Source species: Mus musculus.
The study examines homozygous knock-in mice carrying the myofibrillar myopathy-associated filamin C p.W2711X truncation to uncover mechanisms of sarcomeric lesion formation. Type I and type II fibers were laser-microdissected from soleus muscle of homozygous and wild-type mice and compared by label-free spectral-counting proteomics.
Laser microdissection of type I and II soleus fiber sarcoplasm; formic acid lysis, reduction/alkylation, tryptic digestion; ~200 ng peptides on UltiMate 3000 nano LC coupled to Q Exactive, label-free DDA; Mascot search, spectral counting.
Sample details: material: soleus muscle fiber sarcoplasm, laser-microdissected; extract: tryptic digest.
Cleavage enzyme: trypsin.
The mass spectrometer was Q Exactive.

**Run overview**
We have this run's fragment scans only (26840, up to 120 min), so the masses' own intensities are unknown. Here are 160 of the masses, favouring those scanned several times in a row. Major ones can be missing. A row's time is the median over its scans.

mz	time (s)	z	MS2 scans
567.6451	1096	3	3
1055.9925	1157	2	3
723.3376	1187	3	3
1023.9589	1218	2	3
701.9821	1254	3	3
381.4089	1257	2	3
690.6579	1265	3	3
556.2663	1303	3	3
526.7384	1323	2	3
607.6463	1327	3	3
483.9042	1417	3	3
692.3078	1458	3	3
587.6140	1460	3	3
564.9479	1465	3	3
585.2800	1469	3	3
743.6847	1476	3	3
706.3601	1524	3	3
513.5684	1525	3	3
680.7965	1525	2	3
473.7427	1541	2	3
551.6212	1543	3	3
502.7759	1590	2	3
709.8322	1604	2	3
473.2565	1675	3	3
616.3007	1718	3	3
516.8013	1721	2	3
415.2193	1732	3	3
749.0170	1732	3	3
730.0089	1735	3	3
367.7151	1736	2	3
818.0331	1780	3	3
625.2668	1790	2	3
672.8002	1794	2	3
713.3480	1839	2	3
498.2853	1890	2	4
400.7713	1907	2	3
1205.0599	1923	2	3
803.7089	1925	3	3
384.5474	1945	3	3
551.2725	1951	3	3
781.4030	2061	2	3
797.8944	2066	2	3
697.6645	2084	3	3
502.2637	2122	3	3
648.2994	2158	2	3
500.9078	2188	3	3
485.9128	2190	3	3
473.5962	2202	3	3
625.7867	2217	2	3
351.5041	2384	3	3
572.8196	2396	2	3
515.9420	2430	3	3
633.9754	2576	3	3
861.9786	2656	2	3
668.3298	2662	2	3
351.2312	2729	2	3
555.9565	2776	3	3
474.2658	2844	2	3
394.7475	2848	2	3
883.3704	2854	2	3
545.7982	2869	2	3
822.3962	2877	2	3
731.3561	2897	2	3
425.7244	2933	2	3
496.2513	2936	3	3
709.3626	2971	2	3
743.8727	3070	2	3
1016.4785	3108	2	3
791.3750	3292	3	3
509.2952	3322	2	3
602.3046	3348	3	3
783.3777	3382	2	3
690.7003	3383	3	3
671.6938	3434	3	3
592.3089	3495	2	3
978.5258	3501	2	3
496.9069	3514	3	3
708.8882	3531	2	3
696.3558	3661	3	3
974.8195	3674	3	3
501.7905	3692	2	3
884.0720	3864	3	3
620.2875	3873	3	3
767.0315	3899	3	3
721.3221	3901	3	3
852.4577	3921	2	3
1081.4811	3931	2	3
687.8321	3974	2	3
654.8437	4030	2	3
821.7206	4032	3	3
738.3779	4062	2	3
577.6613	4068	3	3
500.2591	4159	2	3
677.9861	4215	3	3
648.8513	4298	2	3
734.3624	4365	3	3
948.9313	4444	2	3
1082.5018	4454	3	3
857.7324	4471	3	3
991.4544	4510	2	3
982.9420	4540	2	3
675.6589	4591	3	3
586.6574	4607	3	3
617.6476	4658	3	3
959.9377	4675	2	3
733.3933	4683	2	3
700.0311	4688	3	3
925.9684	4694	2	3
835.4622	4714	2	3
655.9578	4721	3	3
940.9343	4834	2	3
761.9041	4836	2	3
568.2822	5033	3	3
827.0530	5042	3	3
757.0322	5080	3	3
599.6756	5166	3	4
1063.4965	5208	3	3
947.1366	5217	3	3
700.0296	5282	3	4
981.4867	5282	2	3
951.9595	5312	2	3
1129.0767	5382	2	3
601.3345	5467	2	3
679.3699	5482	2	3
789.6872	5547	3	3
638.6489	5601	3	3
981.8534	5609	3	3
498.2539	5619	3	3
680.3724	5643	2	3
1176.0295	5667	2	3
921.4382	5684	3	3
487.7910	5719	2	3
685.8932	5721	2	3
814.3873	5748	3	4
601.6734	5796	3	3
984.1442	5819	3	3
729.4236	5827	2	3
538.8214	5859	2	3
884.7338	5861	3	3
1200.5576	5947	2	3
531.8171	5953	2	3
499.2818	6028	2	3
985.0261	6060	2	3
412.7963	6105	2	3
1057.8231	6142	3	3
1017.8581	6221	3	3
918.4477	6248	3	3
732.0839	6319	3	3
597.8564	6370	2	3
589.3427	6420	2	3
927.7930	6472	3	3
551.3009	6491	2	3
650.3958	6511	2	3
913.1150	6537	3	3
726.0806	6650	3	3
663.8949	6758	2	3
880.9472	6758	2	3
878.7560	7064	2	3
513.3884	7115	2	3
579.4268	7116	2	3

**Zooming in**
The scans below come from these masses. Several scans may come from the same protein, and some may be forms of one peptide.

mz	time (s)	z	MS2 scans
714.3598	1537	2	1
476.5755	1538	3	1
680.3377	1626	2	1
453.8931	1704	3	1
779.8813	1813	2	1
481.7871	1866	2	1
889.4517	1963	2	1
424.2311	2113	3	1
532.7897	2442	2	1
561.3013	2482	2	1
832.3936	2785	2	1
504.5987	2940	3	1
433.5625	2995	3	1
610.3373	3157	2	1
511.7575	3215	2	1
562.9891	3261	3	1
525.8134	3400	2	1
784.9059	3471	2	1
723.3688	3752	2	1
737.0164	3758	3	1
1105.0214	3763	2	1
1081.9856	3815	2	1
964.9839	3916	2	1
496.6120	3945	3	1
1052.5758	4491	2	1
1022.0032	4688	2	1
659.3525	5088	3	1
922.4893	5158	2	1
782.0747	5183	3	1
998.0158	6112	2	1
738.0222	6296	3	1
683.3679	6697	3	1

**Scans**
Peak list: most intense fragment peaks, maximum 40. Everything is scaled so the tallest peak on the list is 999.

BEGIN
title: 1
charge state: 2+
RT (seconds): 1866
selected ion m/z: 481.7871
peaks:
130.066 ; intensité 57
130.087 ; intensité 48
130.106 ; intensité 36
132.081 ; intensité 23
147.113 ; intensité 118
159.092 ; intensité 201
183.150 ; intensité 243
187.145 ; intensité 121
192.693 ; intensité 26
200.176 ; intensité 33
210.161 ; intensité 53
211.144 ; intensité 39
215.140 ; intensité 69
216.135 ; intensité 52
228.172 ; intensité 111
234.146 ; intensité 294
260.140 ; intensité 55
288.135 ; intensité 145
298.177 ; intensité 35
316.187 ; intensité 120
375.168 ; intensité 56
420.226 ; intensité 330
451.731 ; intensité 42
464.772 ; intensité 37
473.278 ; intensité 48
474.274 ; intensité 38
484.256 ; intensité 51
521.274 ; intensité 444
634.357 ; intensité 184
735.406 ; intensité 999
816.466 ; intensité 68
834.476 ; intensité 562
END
Best candidate: KVTITWSK
Match confidence: 99%
Source protein: Titin (Ttn, A2ASS6)
What each peak is:
130.087 y1-NH3
147.113 y1
159.092 W immonium
187.145 int(TI-CO)
200.176 a2
210.161 b2-H2O
211.144 b2-NH3
215.140 int(TI)
216.135 y2-H2O
228.172 b2
234.146 y2
260.140 int(TW-CO)
288.135 int(TW)
298.177 int(TIT-H2O)
316.187 int(TIT)
375.168 int(TWS)
420.226 y3
473.278 parent-NH3^2+
521.274 y4
634.357 y5
735.406 y6
816.466 b7
834.476 y7

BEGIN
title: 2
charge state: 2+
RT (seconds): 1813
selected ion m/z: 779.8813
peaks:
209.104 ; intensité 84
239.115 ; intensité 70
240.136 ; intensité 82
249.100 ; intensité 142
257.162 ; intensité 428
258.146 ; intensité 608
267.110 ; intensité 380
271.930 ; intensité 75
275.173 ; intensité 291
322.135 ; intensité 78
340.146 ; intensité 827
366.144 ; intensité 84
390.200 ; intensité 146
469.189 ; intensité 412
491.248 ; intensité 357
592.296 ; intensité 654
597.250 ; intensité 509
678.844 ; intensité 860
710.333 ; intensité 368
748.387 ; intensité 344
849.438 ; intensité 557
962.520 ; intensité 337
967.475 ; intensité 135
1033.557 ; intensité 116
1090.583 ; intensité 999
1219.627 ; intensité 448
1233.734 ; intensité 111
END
Best candidate: MAHEGALTGVTTDQK
Match confidence: 99%
Source protein: Titin (Ttn, A2ASS6)
What each peak is:
209.104 int(AH)
239.115 int(HE-CO)
249.100 int(HE-H2O)
257.162 y2-H2O
258.146 y2-NH3
267.110 int(HE)
275.173 y2
322.135 b3-H2O
340.146 b3
390.200 y3
469.189 b4
491.248 y4
592.296 y5
597.250 b6
678.844 y13^2+
710.333 b7
748.387 y7
849.438 y8
962.520 y9
967.475 b10
1033.557 y10
1090.583 y11
1219.627 y12

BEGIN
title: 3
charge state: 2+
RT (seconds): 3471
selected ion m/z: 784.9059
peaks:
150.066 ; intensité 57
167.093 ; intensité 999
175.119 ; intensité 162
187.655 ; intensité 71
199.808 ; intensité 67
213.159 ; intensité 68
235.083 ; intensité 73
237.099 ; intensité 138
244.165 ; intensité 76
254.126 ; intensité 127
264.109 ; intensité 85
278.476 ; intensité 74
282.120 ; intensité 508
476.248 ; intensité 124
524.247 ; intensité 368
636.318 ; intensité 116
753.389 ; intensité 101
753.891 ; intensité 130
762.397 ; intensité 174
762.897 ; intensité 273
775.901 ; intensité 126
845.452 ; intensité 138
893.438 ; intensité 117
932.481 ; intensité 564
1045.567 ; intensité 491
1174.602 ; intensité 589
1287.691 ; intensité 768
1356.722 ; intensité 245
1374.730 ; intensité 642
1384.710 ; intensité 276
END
Best candidate: (cam)-HSLELSNLTVQDR
Match confidence: 50%
Other contenders: H(cam)SLELSNLTVQDR (prob. 40%)
The doubt is over which residue is modified.
Source protein: Titin (Ttn, A2ASS6)
What each peak is for the first candidate:
167.093 a1
175.119 y1
254.126 a2
264.109 b2-H2O
282.120 b2
476.248 b8^2+
524.247 b4
775.901 parent-H2O^2+
845.452 y7
932.481 y8
1045.567 y9
1174.602 y10
1287.691 y11
1356.722 y12-H2O
1374.730 y12

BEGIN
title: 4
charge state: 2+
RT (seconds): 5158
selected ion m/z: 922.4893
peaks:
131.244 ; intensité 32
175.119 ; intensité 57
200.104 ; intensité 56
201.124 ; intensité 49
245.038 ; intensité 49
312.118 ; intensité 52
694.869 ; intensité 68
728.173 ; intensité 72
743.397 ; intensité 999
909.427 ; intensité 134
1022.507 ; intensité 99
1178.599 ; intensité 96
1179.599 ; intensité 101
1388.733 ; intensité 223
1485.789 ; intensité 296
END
Best candidate: VTGTPPIK(fo)ITWFANDR
Match confidence: 40%
Source protein: Titin (Ttn, A2ASS6), if the peptide is right
What each peak is:
175.119 y1
201.124 b2
694.869 y11^2+
743.397 y12^2+
909.427 y7
1022.507 y8
1178.599 y9
1179.599 y9 isotope
1388.733 y11
1485.789 y12

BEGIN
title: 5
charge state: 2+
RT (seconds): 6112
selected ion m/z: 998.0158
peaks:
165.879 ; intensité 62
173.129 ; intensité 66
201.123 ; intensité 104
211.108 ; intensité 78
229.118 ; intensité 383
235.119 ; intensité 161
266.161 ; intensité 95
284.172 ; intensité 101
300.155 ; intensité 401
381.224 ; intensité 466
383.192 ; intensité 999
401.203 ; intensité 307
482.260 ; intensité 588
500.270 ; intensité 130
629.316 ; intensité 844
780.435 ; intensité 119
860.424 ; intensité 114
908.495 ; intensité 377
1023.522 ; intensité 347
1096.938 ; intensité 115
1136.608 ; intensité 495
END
Best candidate: (fo)-SIATVEMVIDGATGQLPHK
Match confidence: 90%
Source protein: Titin (Ttn, A2ASS6)
What each peak is:
201.123 a2
211.108 b2-H2O
229.118 b2
235.119 int(PH)
266.161 y2-H2O
284.172 y2
300.155 b3
381.224 y3
383.192 b4-H2O
401.203 b4
482.260 b5-H2O
500.270 b5
629.316 b6
780.435 y7
908.495 y9
1023.522 y10
1136.608 y11

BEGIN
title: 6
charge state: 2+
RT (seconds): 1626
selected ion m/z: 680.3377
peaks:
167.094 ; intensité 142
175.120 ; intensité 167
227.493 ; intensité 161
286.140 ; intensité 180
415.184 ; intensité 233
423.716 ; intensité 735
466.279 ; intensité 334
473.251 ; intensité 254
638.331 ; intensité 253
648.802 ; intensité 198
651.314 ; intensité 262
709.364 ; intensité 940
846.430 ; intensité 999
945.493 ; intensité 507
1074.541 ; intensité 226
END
Best candidate: DGIEVHAGDKYR
Match confidence: 99%
Source protein: Titin (Ttn, A2ASS6)
What each peak is:
175.120 y1
286.140 b3
415.184 b4
423.716 y7^2+
466.279 y3
473.251 y8^2+
638.331 y5
651.314 b6
709.364 y6
846.430 y7
945.493 y8
1074.541 y9

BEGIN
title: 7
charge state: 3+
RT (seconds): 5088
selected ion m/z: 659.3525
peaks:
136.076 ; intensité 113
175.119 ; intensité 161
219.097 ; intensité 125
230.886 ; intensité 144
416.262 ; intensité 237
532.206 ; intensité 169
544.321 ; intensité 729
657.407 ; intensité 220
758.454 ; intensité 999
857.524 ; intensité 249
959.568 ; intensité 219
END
Best candidate: VDDFTALAGQTVTLQAAVR
Match confidence: 90%
Source protein: Titin (Ttn, A2ASS6)
What each peak is:
175.119 y1
416.262 y4
544.321 y5
657.407 y6
758.454 y7
857.524 y8

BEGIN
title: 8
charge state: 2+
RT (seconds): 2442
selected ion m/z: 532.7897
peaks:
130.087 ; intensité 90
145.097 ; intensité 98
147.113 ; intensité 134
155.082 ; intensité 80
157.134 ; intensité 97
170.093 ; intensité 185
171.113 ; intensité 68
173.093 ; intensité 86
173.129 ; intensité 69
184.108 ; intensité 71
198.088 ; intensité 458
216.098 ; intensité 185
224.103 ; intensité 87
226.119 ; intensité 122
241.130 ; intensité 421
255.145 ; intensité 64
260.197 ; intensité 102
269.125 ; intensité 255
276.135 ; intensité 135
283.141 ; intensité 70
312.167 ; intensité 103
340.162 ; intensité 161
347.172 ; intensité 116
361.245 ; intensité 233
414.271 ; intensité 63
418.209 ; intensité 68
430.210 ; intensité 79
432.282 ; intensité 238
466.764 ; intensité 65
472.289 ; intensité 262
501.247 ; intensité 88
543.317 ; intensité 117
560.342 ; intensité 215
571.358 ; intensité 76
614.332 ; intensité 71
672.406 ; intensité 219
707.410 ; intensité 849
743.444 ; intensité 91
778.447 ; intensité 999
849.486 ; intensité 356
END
Best candidate: GGTAAFQATLK
Match confidence: 99%
Source protein: Titin (Ttn, A2ASS6)
What each peak is:
130.087 y1-NH3
145.097 int(TA-CO)
147.113 y1
155.082 int(TA-H2O)
173.093 int(TA)
198.088 b3-H2O
216.098 b3
260.197 y2
269.125 b4-H2O
276.135 int(FQ)
340.162 b5-H2O
347.172 int(AFQ)
361.245 y3
414.271 y4-H2O
418.209 int(AAFQ)
432.282 y4
466.764 y9-H2O^2+
543.317 y5-NH3
560.342 y5
707.410 y6
778.447 y7
849.486 y8

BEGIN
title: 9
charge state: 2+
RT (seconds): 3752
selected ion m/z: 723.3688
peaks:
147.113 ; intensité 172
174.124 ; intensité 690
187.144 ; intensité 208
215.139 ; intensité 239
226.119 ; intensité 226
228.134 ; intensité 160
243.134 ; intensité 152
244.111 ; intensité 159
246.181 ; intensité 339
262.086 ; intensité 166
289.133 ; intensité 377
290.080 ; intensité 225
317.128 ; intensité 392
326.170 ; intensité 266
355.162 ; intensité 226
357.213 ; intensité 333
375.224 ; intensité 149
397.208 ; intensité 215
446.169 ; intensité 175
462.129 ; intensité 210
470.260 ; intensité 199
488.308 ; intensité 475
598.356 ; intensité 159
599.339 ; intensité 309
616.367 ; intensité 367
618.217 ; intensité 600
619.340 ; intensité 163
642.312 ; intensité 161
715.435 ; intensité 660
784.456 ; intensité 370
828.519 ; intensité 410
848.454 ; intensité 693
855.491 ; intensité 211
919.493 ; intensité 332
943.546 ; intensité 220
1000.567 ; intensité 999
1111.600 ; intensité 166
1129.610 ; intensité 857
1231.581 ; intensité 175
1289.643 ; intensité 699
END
Best candidate: (cam)-VC(cam)EGDIVQLEVK
Match confidence: 90%
Source protein: Titin (Ttn, A2ASS6)
What each peak is:
147.113 y1
215.139 int(LE-CO)
228.134 int(VQ)
243.134 int(LE)
246.181 y2
262.086 int(C(cam)E-CO)
289.133 a2
290.080 int(C(cam)E)
317.128 b2
357.213 y3-H2O
375.224 y3
446.169 b3
462.129 int(C(cam)EGD)
470.260 int(VQLE)
488.308 y4
598.356 y5-H2O
599.339 y5-NH3
616.367 y5
618.217 b5
715.435 y6
828.519 y7
943.546 y8
1000.567 y9
1111.600 y10-H2O
1129.610 y10
1289.643 y11

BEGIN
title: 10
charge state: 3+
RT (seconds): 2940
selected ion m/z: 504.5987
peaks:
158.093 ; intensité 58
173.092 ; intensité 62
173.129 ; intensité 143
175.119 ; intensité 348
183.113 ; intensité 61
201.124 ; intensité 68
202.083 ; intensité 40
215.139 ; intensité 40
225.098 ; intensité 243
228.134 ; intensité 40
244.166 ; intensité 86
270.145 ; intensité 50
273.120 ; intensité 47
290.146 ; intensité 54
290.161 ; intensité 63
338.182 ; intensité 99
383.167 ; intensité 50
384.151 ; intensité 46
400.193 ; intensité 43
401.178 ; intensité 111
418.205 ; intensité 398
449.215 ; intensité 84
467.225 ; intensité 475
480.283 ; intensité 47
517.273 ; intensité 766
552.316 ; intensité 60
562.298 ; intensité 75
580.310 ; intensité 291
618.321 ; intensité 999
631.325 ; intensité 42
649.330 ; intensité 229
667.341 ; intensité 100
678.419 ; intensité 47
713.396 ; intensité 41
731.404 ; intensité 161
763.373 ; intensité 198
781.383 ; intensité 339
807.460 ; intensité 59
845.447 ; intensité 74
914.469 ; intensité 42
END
Best candidate: HSLELSNLTVQDR
Match confidence: 99%
Source protein: Titin (Ttn, A2ASS6)
What each peak is:
158.093 y1-NH3
173.129 int(SL-CO)
175.119 y1
183.113 int(SL-H2O)
201.124 int(SL)
202.083 int(SN)
215.139 int(LT)
225.098 b2
228.134 int(NL)
273.120 y2-NH3
290.146 y2
338.182 b3
400.193 y3-H2O
401.178 y3-NH3
418.205 y3
449.215 b4-H2O
467.225 b4
517.273 y4
552.316 a5
562.298 b5-H2O
580.310 b5
618.321 y5
649.330 b6-H2O
667.341 b6
713.396 y6-H2O
731.404 y6
763.373 b7-H2O
781.383 b7
845.447 y7
914.469 y8-H2O

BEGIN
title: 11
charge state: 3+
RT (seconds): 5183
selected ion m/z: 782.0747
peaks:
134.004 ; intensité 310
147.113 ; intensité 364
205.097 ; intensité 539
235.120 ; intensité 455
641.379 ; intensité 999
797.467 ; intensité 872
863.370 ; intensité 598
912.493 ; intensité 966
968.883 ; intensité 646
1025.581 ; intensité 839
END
Best candidate: FGADIC(cam)QAELTIIDK(fo)PHFIK
Match confidence: 40%
Source protein: Titin (Ttn, A2ASS6), if the peptide is right
What each peak is:
147.113 y1
205.097 b2
235.120 int(PH)
641.379 y5
797.467 y6
863.370 b8
912.493 y7
1025.581 y8

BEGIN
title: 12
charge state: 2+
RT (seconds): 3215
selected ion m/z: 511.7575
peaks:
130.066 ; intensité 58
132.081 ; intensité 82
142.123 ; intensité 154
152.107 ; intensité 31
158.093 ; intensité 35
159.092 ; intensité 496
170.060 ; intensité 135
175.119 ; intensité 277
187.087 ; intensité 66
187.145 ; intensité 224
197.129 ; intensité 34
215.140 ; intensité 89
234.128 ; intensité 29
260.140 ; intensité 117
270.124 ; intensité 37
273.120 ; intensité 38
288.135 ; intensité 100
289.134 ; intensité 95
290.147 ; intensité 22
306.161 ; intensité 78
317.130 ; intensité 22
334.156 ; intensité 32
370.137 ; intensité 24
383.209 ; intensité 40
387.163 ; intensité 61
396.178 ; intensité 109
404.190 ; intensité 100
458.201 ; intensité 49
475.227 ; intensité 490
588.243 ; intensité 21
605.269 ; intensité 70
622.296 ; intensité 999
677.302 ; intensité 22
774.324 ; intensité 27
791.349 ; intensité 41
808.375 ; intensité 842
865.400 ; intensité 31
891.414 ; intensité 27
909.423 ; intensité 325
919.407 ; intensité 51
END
Best candidate: ITWFANDR
Match confidence: 99%
Source protein: Titin (Ttn, A2ASS6)
What each peak is:
158.093 y1-NH3
159.092 W immonium
175.119 y1
187.145 a2
197.129 b2-H2O
215.140 b2
260.140 int(TW-CO)
270.124 int(TW-H2O)
273.120 y2-NH3
288.135 int(TW)
290.147 y2
306.161 int(WF-CO)
334.156 int(WF)
383.209 b3-H2O
387.163 y3-NH3
396.178 y6-NH3^2+
404.190 y3
458.201 y4-NH3
475.227 y4
605.269 y5-NH3
622.296 y5
791.349 y6-NH3
808.375 y6
891.414 y7-H2O
909.423 y7

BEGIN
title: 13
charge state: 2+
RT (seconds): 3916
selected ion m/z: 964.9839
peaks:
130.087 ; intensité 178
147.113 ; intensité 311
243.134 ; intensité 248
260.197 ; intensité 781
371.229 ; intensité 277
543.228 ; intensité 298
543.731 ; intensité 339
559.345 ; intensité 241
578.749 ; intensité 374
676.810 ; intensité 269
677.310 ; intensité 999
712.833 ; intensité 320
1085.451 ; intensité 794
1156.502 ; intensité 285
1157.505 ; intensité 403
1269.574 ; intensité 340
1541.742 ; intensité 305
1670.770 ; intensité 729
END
Best candidate: unassigned

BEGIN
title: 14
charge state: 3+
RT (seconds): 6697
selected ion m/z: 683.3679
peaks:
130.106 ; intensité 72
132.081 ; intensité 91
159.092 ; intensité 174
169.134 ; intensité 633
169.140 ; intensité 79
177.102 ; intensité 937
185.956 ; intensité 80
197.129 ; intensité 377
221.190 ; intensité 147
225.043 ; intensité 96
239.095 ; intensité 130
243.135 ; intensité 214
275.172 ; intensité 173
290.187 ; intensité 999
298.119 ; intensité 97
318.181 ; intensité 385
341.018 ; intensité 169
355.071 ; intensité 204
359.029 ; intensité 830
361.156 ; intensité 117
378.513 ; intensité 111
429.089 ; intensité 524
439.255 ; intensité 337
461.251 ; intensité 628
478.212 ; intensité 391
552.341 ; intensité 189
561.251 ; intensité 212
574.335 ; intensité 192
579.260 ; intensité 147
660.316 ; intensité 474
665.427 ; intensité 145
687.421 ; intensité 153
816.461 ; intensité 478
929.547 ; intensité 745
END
Best candidate: (cam)-FLC(cam)TVSGTPVIEIIWQK
Match confidence: 75%
Source protein: Titin (Ttn, A2ASS6), if the peptide is right
What each peak is:
159.092 W immonium
169.134 int(PV-CO)
177.102 a1
197.129 int(PV)
243.135 int(IE)
275.172 y2
290.187 a2
318.181 b2
361.156 int(C(cam)TV)
439.255 int(PVIE)
461.251 y3
478.212 b3
552.341 int(PVIEI)
561.251 b4-H2O
574.335 y4
579.260 b4
660.316 b5-H2O
665.427 int(PVIEII)
687.421 y5
816.461 y6
929.547 y7

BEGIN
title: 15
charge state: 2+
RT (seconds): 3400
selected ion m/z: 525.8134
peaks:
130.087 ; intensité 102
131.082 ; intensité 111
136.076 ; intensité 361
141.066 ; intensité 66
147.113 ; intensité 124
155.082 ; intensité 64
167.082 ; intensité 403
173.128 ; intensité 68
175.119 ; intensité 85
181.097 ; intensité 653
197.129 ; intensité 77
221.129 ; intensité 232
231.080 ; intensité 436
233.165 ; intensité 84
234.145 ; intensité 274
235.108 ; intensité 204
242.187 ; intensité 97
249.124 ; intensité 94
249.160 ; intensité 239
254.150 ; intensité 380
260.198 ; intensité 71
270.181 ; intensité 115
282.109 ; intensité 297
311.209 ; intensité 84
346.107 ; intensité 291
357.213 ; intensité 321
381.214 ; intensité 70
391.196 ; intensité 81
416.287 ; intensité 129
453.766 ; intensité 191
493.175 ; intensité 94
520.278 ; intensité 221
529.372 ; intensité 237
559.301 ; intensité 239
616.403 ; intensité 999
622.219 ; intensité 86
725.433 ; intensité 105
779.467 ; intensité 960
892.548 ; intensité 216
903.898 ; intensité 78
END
Best candidate: GTLYSLK(fo)IK
Match confidence: 90%
Source protein: Titin (Ttn, A2ASS6)
What each peak is:
130.087 y1-NH3
131.082 a2
136.076 Y immonium
141.066 b2-H2O
147.113 y1
242.187 y2-H2O
254.150 b3-H2O
260.198 y2
270.181 int(LK(fo))
357.213 int(SLK(fo))
416.287 y3
520.278 int(YSLK(fo))
529.372 y4
616.403 y5
779.467 y6
892.548 y7

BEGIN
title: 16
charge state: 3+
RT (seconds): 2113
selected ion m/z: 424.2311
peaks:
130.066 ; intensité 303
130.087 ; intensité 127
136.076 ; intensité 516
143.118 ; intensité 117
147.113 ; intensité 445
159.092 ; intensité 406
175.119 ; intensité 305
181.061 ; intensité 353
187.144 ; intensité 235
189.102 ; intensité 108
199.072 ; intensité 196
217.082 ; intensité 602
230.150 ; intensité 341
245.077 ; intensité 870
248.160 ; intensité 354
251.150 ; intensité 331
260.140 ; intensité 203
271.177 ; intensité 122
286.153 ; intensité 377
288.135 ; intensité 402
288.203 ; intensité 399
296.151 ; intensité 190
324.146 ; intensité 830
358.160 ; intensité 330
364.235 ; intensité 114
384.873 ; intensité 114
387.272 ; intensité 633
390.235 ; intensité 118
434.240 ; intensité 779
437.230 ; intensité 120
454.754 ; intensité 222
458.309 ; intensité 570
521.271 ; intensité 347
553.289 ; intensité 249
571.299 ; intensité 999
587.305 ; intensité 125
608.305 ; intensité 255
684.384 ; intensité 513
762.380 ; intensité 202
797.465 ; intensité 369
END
Best candidate: TKDELLHWTK
Match confidence: 99%
Source protein: Titin (Ttn, A2ASS6)
What each peak is:
130.087 y1-NH3
147.113 y1
159.092 W immonium
217.082 int(DE-CO)
230.150 b2
245.077 int(DE)
248.160 y2
251.150 int(LH)
260.140 int(WT-CO)
286.153 y4^2+
288.135 int(WT)
296.151 int(HW-CO)
324.146 int(HW)
358.160 int(DEL)
364.235 int(LLH)
390.235 y6-H2O^2+
434.240 y3
437.230 int(LHW)
454.754 y7-H2O^2+
521.271 y8^2+
553.289 y4-H2O
571.299 y4
587.305 b5
684.384 y5
797.465 y6

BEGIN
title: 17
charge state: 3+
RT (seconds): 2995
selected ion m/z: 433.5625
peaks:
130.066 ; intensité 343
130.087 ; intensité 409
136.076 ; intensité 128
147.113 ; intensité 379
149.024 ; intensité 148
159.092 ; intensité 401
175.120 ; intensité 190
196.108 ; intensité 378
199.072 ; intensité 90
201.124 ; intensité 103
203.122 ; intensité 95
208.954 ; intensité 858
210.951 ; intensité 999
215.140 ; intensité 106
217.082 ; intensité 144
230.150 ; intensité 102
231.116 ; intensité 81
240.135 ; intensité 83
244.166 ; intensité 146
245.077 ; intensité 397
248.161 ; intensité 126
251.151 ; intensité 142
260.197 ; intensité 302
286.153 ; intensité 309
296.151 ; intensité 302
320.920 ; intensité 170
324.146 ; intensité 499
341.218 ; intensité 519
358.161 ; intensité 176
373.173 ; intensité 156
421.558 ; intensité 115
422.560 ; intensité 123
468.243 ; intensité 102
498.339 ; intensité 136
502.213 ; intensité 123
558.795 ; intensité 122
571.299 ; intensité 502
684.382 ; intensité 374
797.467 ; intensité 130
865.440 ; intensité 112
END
Against scan 16, this peptide measures about 27.99 Da heavier. Recurring here: that scan's y1, y2, y4, y4^2+, y5 and y6.
Best candidate: (fo)-TKDELLHWTK
Match confidence: 60%
Other contenders: TK(fo)DELLHWTK (prob. 25%)
The doubt is over which residue is modified.
Source protein: Titin (Ttn, A2ASS6)
What each peak is for the first candidate:
130.087 y1-NH3
147.113 y1
159.092 W immonium
230.150 a2
240.135 b2-H2O
248.161 y2
286.153 y4^2+
358.161 int(DEL)
373.173 b3
502.213 b4
571.299 y4
684.382 y5
797.467 y6
865.440 b7

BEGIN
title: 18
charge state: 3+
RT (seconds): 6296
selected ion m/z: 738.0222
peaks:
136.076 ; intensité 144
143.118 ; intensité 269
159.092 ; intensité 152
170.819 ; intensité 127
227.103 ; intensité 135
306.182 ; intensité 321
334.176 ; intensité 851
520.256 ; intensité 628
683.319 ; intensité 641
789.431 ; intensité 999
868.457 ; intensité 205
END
Best candidate: (cam)-IYWYWPEDNVC(cam)ELVIR
Match confidence: 40%
Source protein: Titin (Ttn, A2ASS6), if the peptide is right
What each peak is:
136.076 Y immonium
143.118 a1
159.092 W immonium
227.103 int(PE)
306.182 a2
334.176 b2
520.256 b3
683.319 b4
789.431 y6

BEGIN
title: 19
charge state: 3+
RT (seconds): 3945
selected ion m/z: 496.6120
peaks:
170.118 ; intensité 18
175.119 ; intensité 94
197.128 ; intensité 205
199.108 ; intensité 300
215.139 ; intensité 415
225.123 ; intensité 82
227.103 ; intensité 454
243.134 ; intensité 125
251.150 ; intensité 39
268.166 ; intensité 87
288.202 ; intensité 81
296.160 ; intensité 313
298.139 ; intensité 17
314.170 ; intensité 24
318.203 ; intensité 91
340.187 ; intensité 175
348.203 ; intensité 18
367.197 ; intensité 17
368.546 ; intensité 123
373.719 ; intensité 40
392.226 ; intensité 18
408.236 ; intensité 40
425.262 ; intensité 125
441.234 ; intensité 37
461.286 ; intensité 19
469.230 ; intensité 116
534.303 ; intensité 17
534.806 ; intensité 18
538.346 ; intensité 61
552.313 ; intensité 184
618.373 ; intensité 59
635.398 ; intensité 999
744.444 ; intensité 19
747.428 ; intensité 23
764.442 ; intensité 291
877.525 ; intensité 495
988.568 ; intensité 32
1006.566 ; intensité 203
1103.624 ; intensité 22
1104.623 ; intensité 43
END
Best candidate: EIAAPELEPLHLR
Match confidence: 99%
Source protein: Titin (Ttn, A2ASS6)
What each peak is:
175.119 y1
199.108 int(PE-CO)
215.139 a2
225.123 b2-H2O
227.103 int(PE)
243.134 b2
251.150 int(LH)
288.202 y2
296.160 b3-H2O
298.139 int(APE)
314.170 b3
318.203 y5^2+
340.187 int(PEL)
348.203 int(PLH)
367.197 b4-H2O
373.719 y6-H2O^2+
392.226 y10^3+
408.236 y3-NH3
425.262 y3
461.286 int(PLHL)
469.230 int(PELE)
538.346 y4
552.313 y9^2+
618.373 y5-NH3
635.398 y5
764.442 y6
877.525 y7
1006.566 y8
1103.624 y9

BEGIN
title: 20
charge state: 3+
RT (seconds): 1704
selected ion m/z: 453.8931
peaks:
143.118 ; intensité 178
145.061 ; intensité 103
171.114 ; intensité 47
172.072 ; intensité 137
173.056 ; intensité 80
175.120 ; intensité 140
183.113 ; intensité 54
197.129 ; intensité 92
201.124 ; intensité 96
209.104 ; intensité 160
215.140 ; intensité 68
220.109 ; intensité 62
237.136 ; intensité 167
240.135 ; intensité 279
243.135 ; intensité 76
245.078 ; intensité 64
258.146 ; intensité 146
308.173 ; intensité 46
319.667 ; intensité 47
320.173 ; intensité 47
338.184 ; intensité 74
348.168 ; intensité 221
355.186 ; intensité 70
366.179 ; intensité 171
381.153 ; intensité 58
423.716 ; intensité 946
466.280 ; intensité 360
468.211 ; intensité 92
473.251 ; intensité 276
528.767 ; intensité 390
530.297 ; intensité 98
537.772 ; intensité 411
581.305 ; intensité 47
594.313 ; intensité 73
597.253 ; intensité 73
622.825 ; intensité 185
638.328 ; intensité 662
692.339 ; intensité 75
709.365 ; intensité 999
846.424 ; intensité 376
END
The same neutral mass as scan 6, at another charge. Recurring here: that scan's y1, y3, y5, y6, y7, y7^2+ and y8^2+.
Best candidate: DGIEVHAGDKYR
Match confidence: 99%
Source protein: Titin (Ttn, A2ASS6)
What each peak is:
143.118 int(GI-CO)
145.061 a2
171.114 int(GI)
173.056 b2
175.120 y1
209.104 int(HA)
215.140 int(IE-CO)
237.136 int(VH)
243.135 int(IE)
258.146 a3
308.173 int(VHA)
319.667 y5^2+
320.173 y2-H2O
338.184 y2
348.168 int(EVH-H2O)
355.186 y6^2+
366.179 int(EVH)
381.153 int(HAGD)
423.716 y7^2+
466.280 y3
473.251 y8^2+
528.767 y9-H2O^2+
537.772 y9^2+
581.305 y4
594.313 y10^2+
622.825 y11^2+
638.328 y5
692.339 y6-NH3
709.365 y6
846.424 y7

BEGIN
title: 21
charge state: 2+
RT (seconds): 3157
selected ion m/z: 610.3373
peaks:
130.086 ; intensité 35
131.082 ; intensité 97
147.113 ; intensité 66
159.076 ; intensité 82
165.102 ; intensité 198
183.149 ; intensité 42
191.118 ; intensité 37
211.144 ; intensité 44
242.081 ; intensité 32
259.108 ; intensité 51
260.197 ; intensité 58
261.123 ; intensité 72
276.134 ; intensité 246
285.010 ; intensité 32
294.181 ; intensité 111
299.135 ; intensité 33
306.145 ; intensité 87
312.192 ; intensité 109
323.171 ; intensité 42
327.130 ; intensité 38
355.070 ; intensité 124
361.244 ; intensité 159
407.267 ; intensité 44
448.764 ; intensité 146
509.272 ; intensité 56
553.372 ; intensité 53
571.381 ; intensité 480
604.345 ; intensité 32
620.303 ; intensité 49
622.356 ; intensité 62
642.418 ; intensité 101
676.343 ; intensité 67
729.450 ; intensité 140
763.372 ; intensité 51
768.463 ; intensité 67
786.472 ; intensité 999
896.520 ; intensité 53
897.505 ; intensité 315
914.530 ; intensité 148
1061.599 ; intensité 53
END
Best candidate: SAFQGSAPLTIK
Match confidence: 99%
Source protein: Titin (Ttn, A2ASS6)
What each peak is:
130.086 y1-NH3
131.082 a2
147.113 y1
159.076 b2
183.149 int(PL-CO)
211.144 int(PL)
260.197 y2
276.134 int(FQ)
294.181 int(PLT-H2O)
306.145 b3
312.192 int(PLT)
361.244 y3
448.764 y9-H2O^2+
553.372 y5-H2O
571.381 y5
642.418 y6
729.450 y7
768.463 y8-H2O
786.472 y8
896.520 y9-H2O
897.505 y9-NH3
914.530 y9
1061.599 y10

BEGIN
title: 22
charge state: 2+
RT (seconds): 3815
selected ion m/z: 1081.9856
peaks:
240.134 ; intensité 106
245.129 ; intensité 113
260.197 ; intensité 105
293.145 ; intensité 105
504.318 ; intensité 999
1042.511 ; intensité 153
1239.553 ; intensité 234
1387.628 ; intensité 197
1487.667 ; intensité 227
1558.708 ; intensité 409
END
Best candidate: EKDTMATFEC(cam)ETSEPFIK
Match confidence: 90%
Source protein: Titin (Ttn, A2ASS6)
What each peak is:
240.134 b2-H2O
245.129 int(PF)
260.197 y2
504.318 y4
1239.553 y10
1487.667 y12
1558.708 y13

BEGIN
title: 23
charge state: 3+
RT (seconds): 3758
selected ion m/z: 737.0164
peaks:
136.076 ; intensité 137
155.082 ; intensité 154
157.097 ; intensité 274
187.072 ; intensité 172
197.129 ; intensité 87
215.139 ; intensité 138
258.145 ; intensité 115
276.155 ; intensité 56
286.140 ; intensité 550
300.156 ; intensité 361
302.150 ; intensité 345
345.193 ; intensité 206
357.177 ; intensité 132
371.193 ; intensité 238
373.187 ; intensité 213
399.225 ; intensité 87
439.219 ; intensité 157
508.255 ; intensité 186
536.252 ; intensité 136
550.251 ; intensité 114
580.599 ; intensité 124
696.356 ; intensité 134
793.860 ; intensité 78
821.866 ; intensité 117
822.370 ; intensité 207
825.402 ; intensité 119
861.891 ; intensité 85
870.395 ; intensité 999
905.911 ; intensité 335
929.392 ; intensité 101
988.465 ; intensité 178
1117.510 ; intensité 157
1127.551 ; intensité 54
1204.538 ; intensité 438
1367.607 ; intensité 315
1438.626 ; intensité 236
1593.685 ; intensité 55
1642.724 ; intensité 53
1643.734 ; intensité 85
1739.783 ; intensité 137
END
Best candidate: VGEIAPGFAYSEYEKEYEK
Match confidence: 99%
Source protein: Titin (Ttn, A2ASS6)
What each peak is:
136.076 Y immonium
155.082 int(PG)
157.097 b2
187.072 int(GE)
258.145 a3
276.155 y2
286.140 b3
300.156 int(GEI)
302.150 int(PGF)
371.193 int(GEIA)
373.187 int(APGF)
399.225 b4
439.219 y3
536.252 int(PGFAY)
550.251 y4-H2O
696.356 y5
821.866 y13^2+
822.370 y13^2+ isotope
825.402 y6
861.891 y14-NH3^2+
870.395 y14^2+
905.911 y15^2+
988.465 y7
1117.510 y8
1204.538 y9
1367.607 y10
1438.626 y11
1642.724 y13
1643.734 y13 isotope
1739.783 y14

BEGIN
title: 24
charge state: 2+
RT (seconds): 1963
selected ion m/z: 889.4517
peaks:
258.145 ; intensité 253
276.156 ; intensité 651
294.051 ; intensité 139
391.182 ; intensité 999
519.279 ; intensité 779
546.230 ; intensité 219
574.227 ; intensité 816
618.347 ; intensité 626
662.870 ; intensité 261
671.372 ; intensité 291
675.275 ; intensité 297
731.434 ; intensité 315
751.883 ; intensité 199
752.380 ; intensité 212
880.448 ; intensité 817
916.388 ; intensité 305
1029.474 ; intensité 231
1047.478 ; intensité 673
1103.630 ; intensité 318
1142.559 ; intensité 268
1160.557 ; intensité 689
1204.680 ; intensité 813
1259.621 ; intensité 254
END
Best candidate: YGTDHTSATLIVKDEK
Match confidence: 99%
Source protein: Titin (Ttn, A2ASS6)
What each peak is:
258.145 y2-H2O
276.156 y2
391.182 y3
519.279 y4
546.230 a5
574.227 b5
618.347 y5
671.372 y12^2+
675.275 b6
731.434 y6
751.883 b14^2+
752.380 b14^2+ isotope
880.448 parent-H2O^2+
916.388 b9-H2O
1029.474 b10-H2O
1047.478 b10
1103.630 y10
1142.559 b11-H2O
1160.557 b11
1204.680 y11
1259.621 b12

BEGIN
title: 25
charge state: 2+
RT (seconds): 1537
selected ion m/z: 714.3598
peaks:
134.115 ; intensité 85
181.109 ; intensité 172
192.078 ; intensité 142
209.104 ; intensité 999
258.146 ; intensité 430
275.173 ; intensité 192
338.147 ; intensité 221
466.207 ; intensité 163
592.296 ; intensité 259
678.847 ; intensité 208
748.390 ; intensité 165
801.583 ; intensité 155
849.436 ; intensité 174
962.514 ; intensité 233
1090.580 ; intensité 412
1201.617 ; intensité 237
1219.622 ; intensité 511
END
Compared with scan 2, the neutral mass is about 131.04 Da lighter. The peaks in common include that scan's y2, y5, y7, y8, y9, y11, y12 and y13^2+. Moved by the same mass: that scan's b3 to 209.104 (b2 here), b4 to 338.147 (b3 here), b6 to 466.207 (b5 here).
Best candidate: AHEGALTGVTTDQK
Match confidence: 99%
Source protein: Titin (Ttn, A2ASS6)
What each peak is:
181.109 a2
209.104 b2
258.146 y2-NH3
275.173 y2
338.147 b3
466.207 b5
592.296 y5
678.847 y13^2+
748.390 y7
849.436 y8
962.514 y9
1090.580 y11
1201.617 y12-H2O
1219.622 y12

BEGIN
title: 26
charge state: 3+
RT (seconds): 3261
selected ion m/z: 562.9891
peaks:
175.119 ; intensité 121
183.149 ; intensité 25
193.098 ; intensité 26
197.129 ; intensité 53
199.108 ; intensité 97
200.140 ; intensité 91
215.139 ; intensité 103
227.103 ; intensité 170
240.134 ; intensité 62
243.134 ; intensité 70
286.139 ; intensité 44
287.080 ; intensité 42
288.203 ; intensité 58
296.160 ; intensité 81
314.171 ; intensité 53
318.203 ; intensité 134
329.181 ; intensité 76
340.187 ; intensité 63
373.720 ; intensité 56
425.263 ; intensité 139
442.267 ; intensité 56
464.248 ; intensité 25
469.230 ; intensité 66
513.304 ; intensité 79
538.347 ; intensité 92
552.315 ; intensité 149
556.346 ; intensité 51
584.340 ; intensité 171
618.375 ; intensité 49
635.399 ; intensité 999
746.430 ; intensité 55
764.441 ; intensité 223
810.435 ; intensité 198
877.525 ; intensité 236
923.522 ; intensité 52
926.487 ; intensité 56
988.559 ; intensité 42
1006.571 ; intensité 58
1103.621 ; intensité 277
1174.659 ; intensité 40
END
Compared with scan 19, this peptide measures about 199.13 Da heavier. Recurring here: scan 19's y4, y5, y5^2+, y6, y7, y8, y9 and y9^2+. Moved by the same mass: scan 19's b2 to 442.267 (b4 here), b3 to 513.304 (b5 here).
Best candidate: AKEIAAPELEPLHLR
Match confidence: 99%
Source protein: Titin (Ttn, A2ASS6)
What each peak is:
175.119 y1
199.108 int(PE-CO)
200.140 b2
215.139 int(EI-CO)
227.103 int(PE)
240.134 int(AAP)
243.134 int(EI)
288.203 y2
296.160 int(EIA-H2O)
314.171 int(EIA)
318.203 y5^2+
329.181 b3
340.187 int(PEL)
373.720 y6-H2O^2+
425.263 y3
442.267 b4
469.230 int(PELE)
513.304 b5
538.347 y4
552.315 y9^2+
556.346 a6
584.340 b6
618.375 y5-NH3
635.399 y5
746.430 y6-H2O
764.441 y6
810.435 b8
877.525 y7
923.522 b9
988.559 y8-H2O
1006.571 y8
1103.621 y9
1174.659 y10

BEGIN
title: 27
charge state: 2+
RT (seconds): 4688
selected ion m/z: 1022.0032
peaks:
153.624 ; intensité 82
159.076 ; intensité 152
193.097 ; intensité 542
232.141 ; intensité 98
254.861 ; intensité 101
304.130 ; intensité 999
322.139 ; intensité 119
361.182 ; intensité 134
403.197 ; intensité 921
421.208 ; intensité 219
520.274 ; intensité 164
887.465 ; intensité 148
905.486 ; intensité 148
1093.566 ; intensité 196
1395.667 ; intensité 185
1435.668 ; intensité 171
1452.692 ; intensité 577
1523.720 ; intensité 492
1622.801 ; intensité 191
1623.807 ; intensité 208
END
Best candidate: (cam)-YTVVAGGNMSTANLFVEGR
Match confidence: 70%
Source protein: Titin (Ttn, A2ASS6), if the peptide is right
What each peak is:
193.097 a1
232.141 y2
304.130 b2-H2O
322.139 b2
361.182 y3
403.197 b3-H2O
421.208 b3
520.274 b4
887.465 y8-H2O
905.486 y8
1093.566 y10
1395.667 y13
1435.668 y14-NH3
1452.692 y14
1523.720 y15
1622.801 y16
1623.807 y16 isotope

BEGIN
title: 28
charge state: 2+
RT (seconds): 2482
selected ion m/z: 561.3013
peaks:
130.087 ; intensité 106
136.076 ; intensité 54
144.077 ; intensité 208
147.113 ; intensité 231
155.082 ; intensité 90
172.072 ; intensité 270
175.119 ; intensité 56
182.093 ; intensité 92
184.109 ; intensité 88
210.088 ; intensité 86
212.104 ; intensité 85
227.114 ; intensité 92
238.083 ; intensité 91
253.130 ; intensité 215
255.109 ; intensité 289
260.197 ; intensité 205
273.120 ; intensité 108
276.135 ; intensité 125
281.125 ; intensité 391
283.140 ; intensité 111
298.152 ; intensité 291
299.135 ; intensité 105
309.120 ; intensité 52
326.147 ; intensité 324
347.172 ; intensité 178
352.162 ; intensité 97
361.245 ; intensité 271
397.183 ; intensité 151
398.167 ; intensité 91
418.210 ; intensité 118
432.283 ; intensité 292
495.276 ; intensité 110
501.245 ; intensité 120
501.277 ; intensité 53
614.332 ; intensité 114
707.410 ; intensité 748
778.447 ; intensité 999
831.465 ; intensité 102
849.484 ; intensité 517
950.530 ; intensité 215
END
Against scan 8, this peptide measures about 57.02 Da heavier. Shared peaks include that scan's y1, y2, y3, y4, y6, y7 and y8. Moved by the same mass: scan 8's b3 to 273.120.
Best candidate: (cam)-GGTAAFQATLK
Match confidence: 65%
Source protein: Titin (Ttn, A2ASS6), if the peptide is right
What each peak is:
130.087 y1-NH3
144.077 a2
147.113 y1
172.072 b2
255.109 b3-H2O
260.197 y2
273.120 b3
276.135 int(FQ)
326.147 b4-H2O
347.172 int(AFQ)
361.245 y3
397.183 b5-H2O
418.210 int(AAFQ)
432.283 y4
495.276 y10-H2O^2+
707.410 y6
778.447 y7
849.484 y8
950.530 y9

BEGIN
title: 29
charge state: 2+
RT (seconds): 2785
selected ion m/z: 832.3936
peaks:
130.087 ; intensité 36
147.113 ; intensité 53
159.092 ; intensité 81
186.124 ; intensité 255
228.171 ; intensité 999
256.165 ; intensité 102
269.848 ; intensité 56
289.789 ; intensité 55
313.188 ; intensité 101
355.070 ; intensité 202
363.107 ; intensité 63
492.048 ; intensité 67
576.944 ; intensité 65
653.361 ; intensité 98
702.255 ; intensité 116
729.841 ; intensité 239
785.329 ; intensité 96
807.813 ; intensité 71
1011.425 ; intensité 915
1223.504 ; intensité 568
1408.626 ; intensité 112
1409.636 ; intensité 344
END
Best candidate: (cam)-VVGKPDPEC(cam)EWYK
Match confidence: 70%
Source protein: Titin (Ttn, A2ASS6), if the peptide is right
What each peak is:
130.087 y1-NH3
147.113 y1
159.092 W immonium
186.124 int(GK)
228.171 a2
256.165 b2
313.188 b3
653.361 b6
702.255 int(PEC(cam)EW)
785.329 y5
1011.425 y7
1223.504 y9
1408.626 y11

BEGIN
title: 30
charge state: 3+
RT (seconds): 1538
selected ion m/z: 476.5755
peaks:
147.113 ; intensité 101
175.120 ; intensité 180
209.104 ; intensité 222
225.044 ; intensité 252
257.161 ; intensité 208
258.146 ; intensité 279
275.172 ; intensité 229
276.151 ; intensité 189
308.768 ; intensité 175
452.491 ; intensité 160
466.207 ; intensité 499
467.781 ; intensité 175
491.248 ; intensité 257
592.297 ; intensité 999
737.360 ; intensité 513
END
The same neutral mass as scan 25, at another charge and at about the same time. Shared peaks include scan 25's b2, b5, y2 and y5.
Best candidate: AHEGALTGVTTDQK
Match confidence: 99%
Source protein: Titin (Ttn, A2ASS6)
What each peak is:
147.113 y1
209.104 b2
257.161 y2-H2O
258.146 y2-NH3
275.172 y2
466.207 b5
491.248 y4
592.297 y5
737.360 b8

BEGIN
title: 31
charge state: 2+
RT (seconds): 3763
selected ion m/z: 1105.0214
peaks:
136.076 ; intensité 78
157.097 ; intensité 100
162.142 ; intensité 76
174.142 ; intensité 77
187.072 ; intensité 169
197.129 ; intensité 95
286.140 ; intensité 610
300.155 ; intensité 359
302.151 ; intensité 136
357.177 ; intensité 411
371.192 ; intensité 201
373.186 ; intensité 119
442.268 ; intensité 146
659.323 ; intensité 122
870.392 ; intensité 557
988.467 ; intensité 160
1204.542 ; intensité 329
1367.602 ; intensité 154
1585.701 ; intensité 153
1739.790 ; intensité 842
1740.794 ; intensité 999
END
Same neutral mass as scan 23, at another charge and at about the same time. The peaks in common include scan 23's b2, b3, y7, y9, y10, y14 and y14^2+.
Best candidate: VGEIAPGFAYSEYEKEYEK
Match confidence: 90%
Source protein: Titin (Ttn, A2ASS6)
What each peak is:
136.076 Y immonium
157.097 b2
187.072 int(GE)
286.140 b3
300.155 int(GEI)
302.151 int(PGF)
371.192 int(GEIA)
373.186 int(APGF)
870.392 y14^2+
988.467 y7
1204.542 y9
1367.602 y10
1585.701 y12
1739.790 y14
1740.794 y14 isotope

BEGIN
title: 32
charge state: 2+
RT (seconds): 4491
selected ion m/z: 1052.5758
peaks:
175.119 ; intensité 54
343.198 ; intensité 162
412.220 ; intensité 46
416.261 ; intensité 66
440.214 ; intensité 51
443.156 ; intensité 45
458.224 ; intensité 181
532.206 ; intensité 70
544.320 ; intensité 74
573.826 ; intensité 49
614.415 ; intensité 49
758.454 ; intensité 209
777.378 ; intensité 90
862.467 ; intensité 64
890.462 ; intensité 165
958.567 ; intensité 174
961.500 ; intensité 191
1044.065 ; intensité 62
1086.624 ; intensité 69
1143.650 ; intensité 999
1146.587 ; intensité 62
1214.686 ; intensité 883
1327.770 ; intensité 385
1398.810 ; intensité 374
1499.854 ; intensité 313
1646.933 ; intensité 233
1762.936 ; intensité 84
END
Relative to scan 7, this peptide measures about 128.10 Da heavier. Shared peaks include scan 7's y1, y4, y5 and y7.
Best candidate: KVDDFTALAGQTVTLQAAVR
Match confidence: 99%
Source protein: Titin (Ttn, A2ASS6)
What each peak is:
175.119 y1
343.198 b3
416.261 y4
440.214 b4-H2O
458.224 b4
544.320 y5
758.454 y7
777.378 b7
862.467 a8
890.462 b8
958.567 y9
961.500 b9
1044.065 parent-NH3^2+
1086.624 y10
1143.650 y11
1146.587 b11
1214.686 y12
1327.770 y13
1398.810 y14
1499.854 y15
1646.933 y16

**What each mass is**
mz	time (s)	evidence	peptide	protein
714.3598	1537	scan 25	AHEGALTGVTTDQK	Ttn
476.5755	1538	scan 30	AHEGALTGVTTDQK	Ttn
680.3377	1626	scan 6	DGIEVHAGDKYR	Ttn
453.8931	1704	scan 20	DGIEVHAGDKYR	Ttn
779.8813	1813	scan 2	MAHEGALTGVTTDQK	Ttn
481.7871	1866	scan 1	KVTITWSK	Ttn
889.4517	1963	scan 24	YGTDHTSATLIVKDEK	Ttn
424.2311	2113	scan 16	TKDELLHWTK	Ttn
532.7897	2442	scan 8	GGTAAFQATLK	Ttn
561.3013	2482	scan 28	(cam)-GGTAAFQATLK (uncertain)	Ttn, if the peptide is right
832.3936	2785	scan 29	(cam)-VVGKPDPEC(cam)EWYK (uncertain)	Ttn, if the peptide is right
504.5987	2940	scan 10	HSLELSNLTVQDR	Ttn
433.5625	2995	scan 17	(fo)-TKDELLHWTK (site uncertain)	Ttn
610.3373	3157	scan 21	SAFQGSAPLTIK	Ttn
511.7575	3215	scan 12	ITWFANDR	Ttn
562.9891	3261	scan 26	AKEIAAPELEPLHLR	Ttn
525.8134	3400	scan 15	GTLYSLK(fo)IK	Ttn
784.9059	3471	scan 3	(cam)-HSLELSNLTVQDR (site uncertain)	Ttn
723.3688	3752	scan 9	(cam)-VC(cam)EGDIVQLEVK	Ttn
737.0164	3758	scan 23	VGEIAPGFAYSEYEKEYEK	Ttn
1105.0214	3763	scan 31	VGEIAPGFAYSEYEKEYEK	Ttn
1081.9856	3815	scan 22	EKDTMATFEC(cam)ETSEPFIK	Ttn
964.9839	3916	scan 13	unassigned	-
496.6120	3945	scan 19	EIAAPELEPLHLR	Ttn
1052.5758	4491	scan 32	KVDDFTALAGQTVTLQAAVR	Ttn
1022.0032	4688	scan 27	(cam)-YTVVAGGNMSTANLFVEGR (uncertain)	Ttn, if the peptide is right
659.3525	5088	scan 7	VDDFTALAGQTVTLQAAVR	Ttn
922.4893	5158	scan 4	VTGTPPIK(fo)ITWFANDR (only a guess)	Ttn, if the peptide is right
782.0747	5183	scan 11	FGADIC(cam)QAELTIIDK(fo)PHFIK (only a guess)	Ttn, if the peptide is right
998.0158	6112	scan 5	(fo)-SIATVEMVIDGATGQLPHK	Ttn
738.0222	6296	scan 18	(cam)-IYWYWPEDNVC(cam)ELVIR (only a guess)	Ttn, if the peptide is right
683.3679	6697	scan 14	(cam)-FLC(cam)TVSGTPVIEIIWQK (uncertain)	Ttn, if the peptide is right

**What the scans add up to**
- Scans 1, 2, 3, 5, 6, 7, 8, 9, 10, 12, 15, 16, 17, 19, 20, 21, 22, 23, 24, 25, 26, 30, 31 and 32: 19 peptides of Titin (Ttn, A2ASS6). These scans cover residues 233-251, 1204-1222, 1675-1689, 1789-1804, 1828-1842, 2040-2049, 2193-2210, 2216-2227, 2373-2384, 2765-2773, 4494-4506, 4560-4567, 4817-4836, 5115-5126, 5219-5226 and 5388-5398 of its 35213 residues. Scans 4, 11, 14, 18, 27, 28 and 29 may belong here too.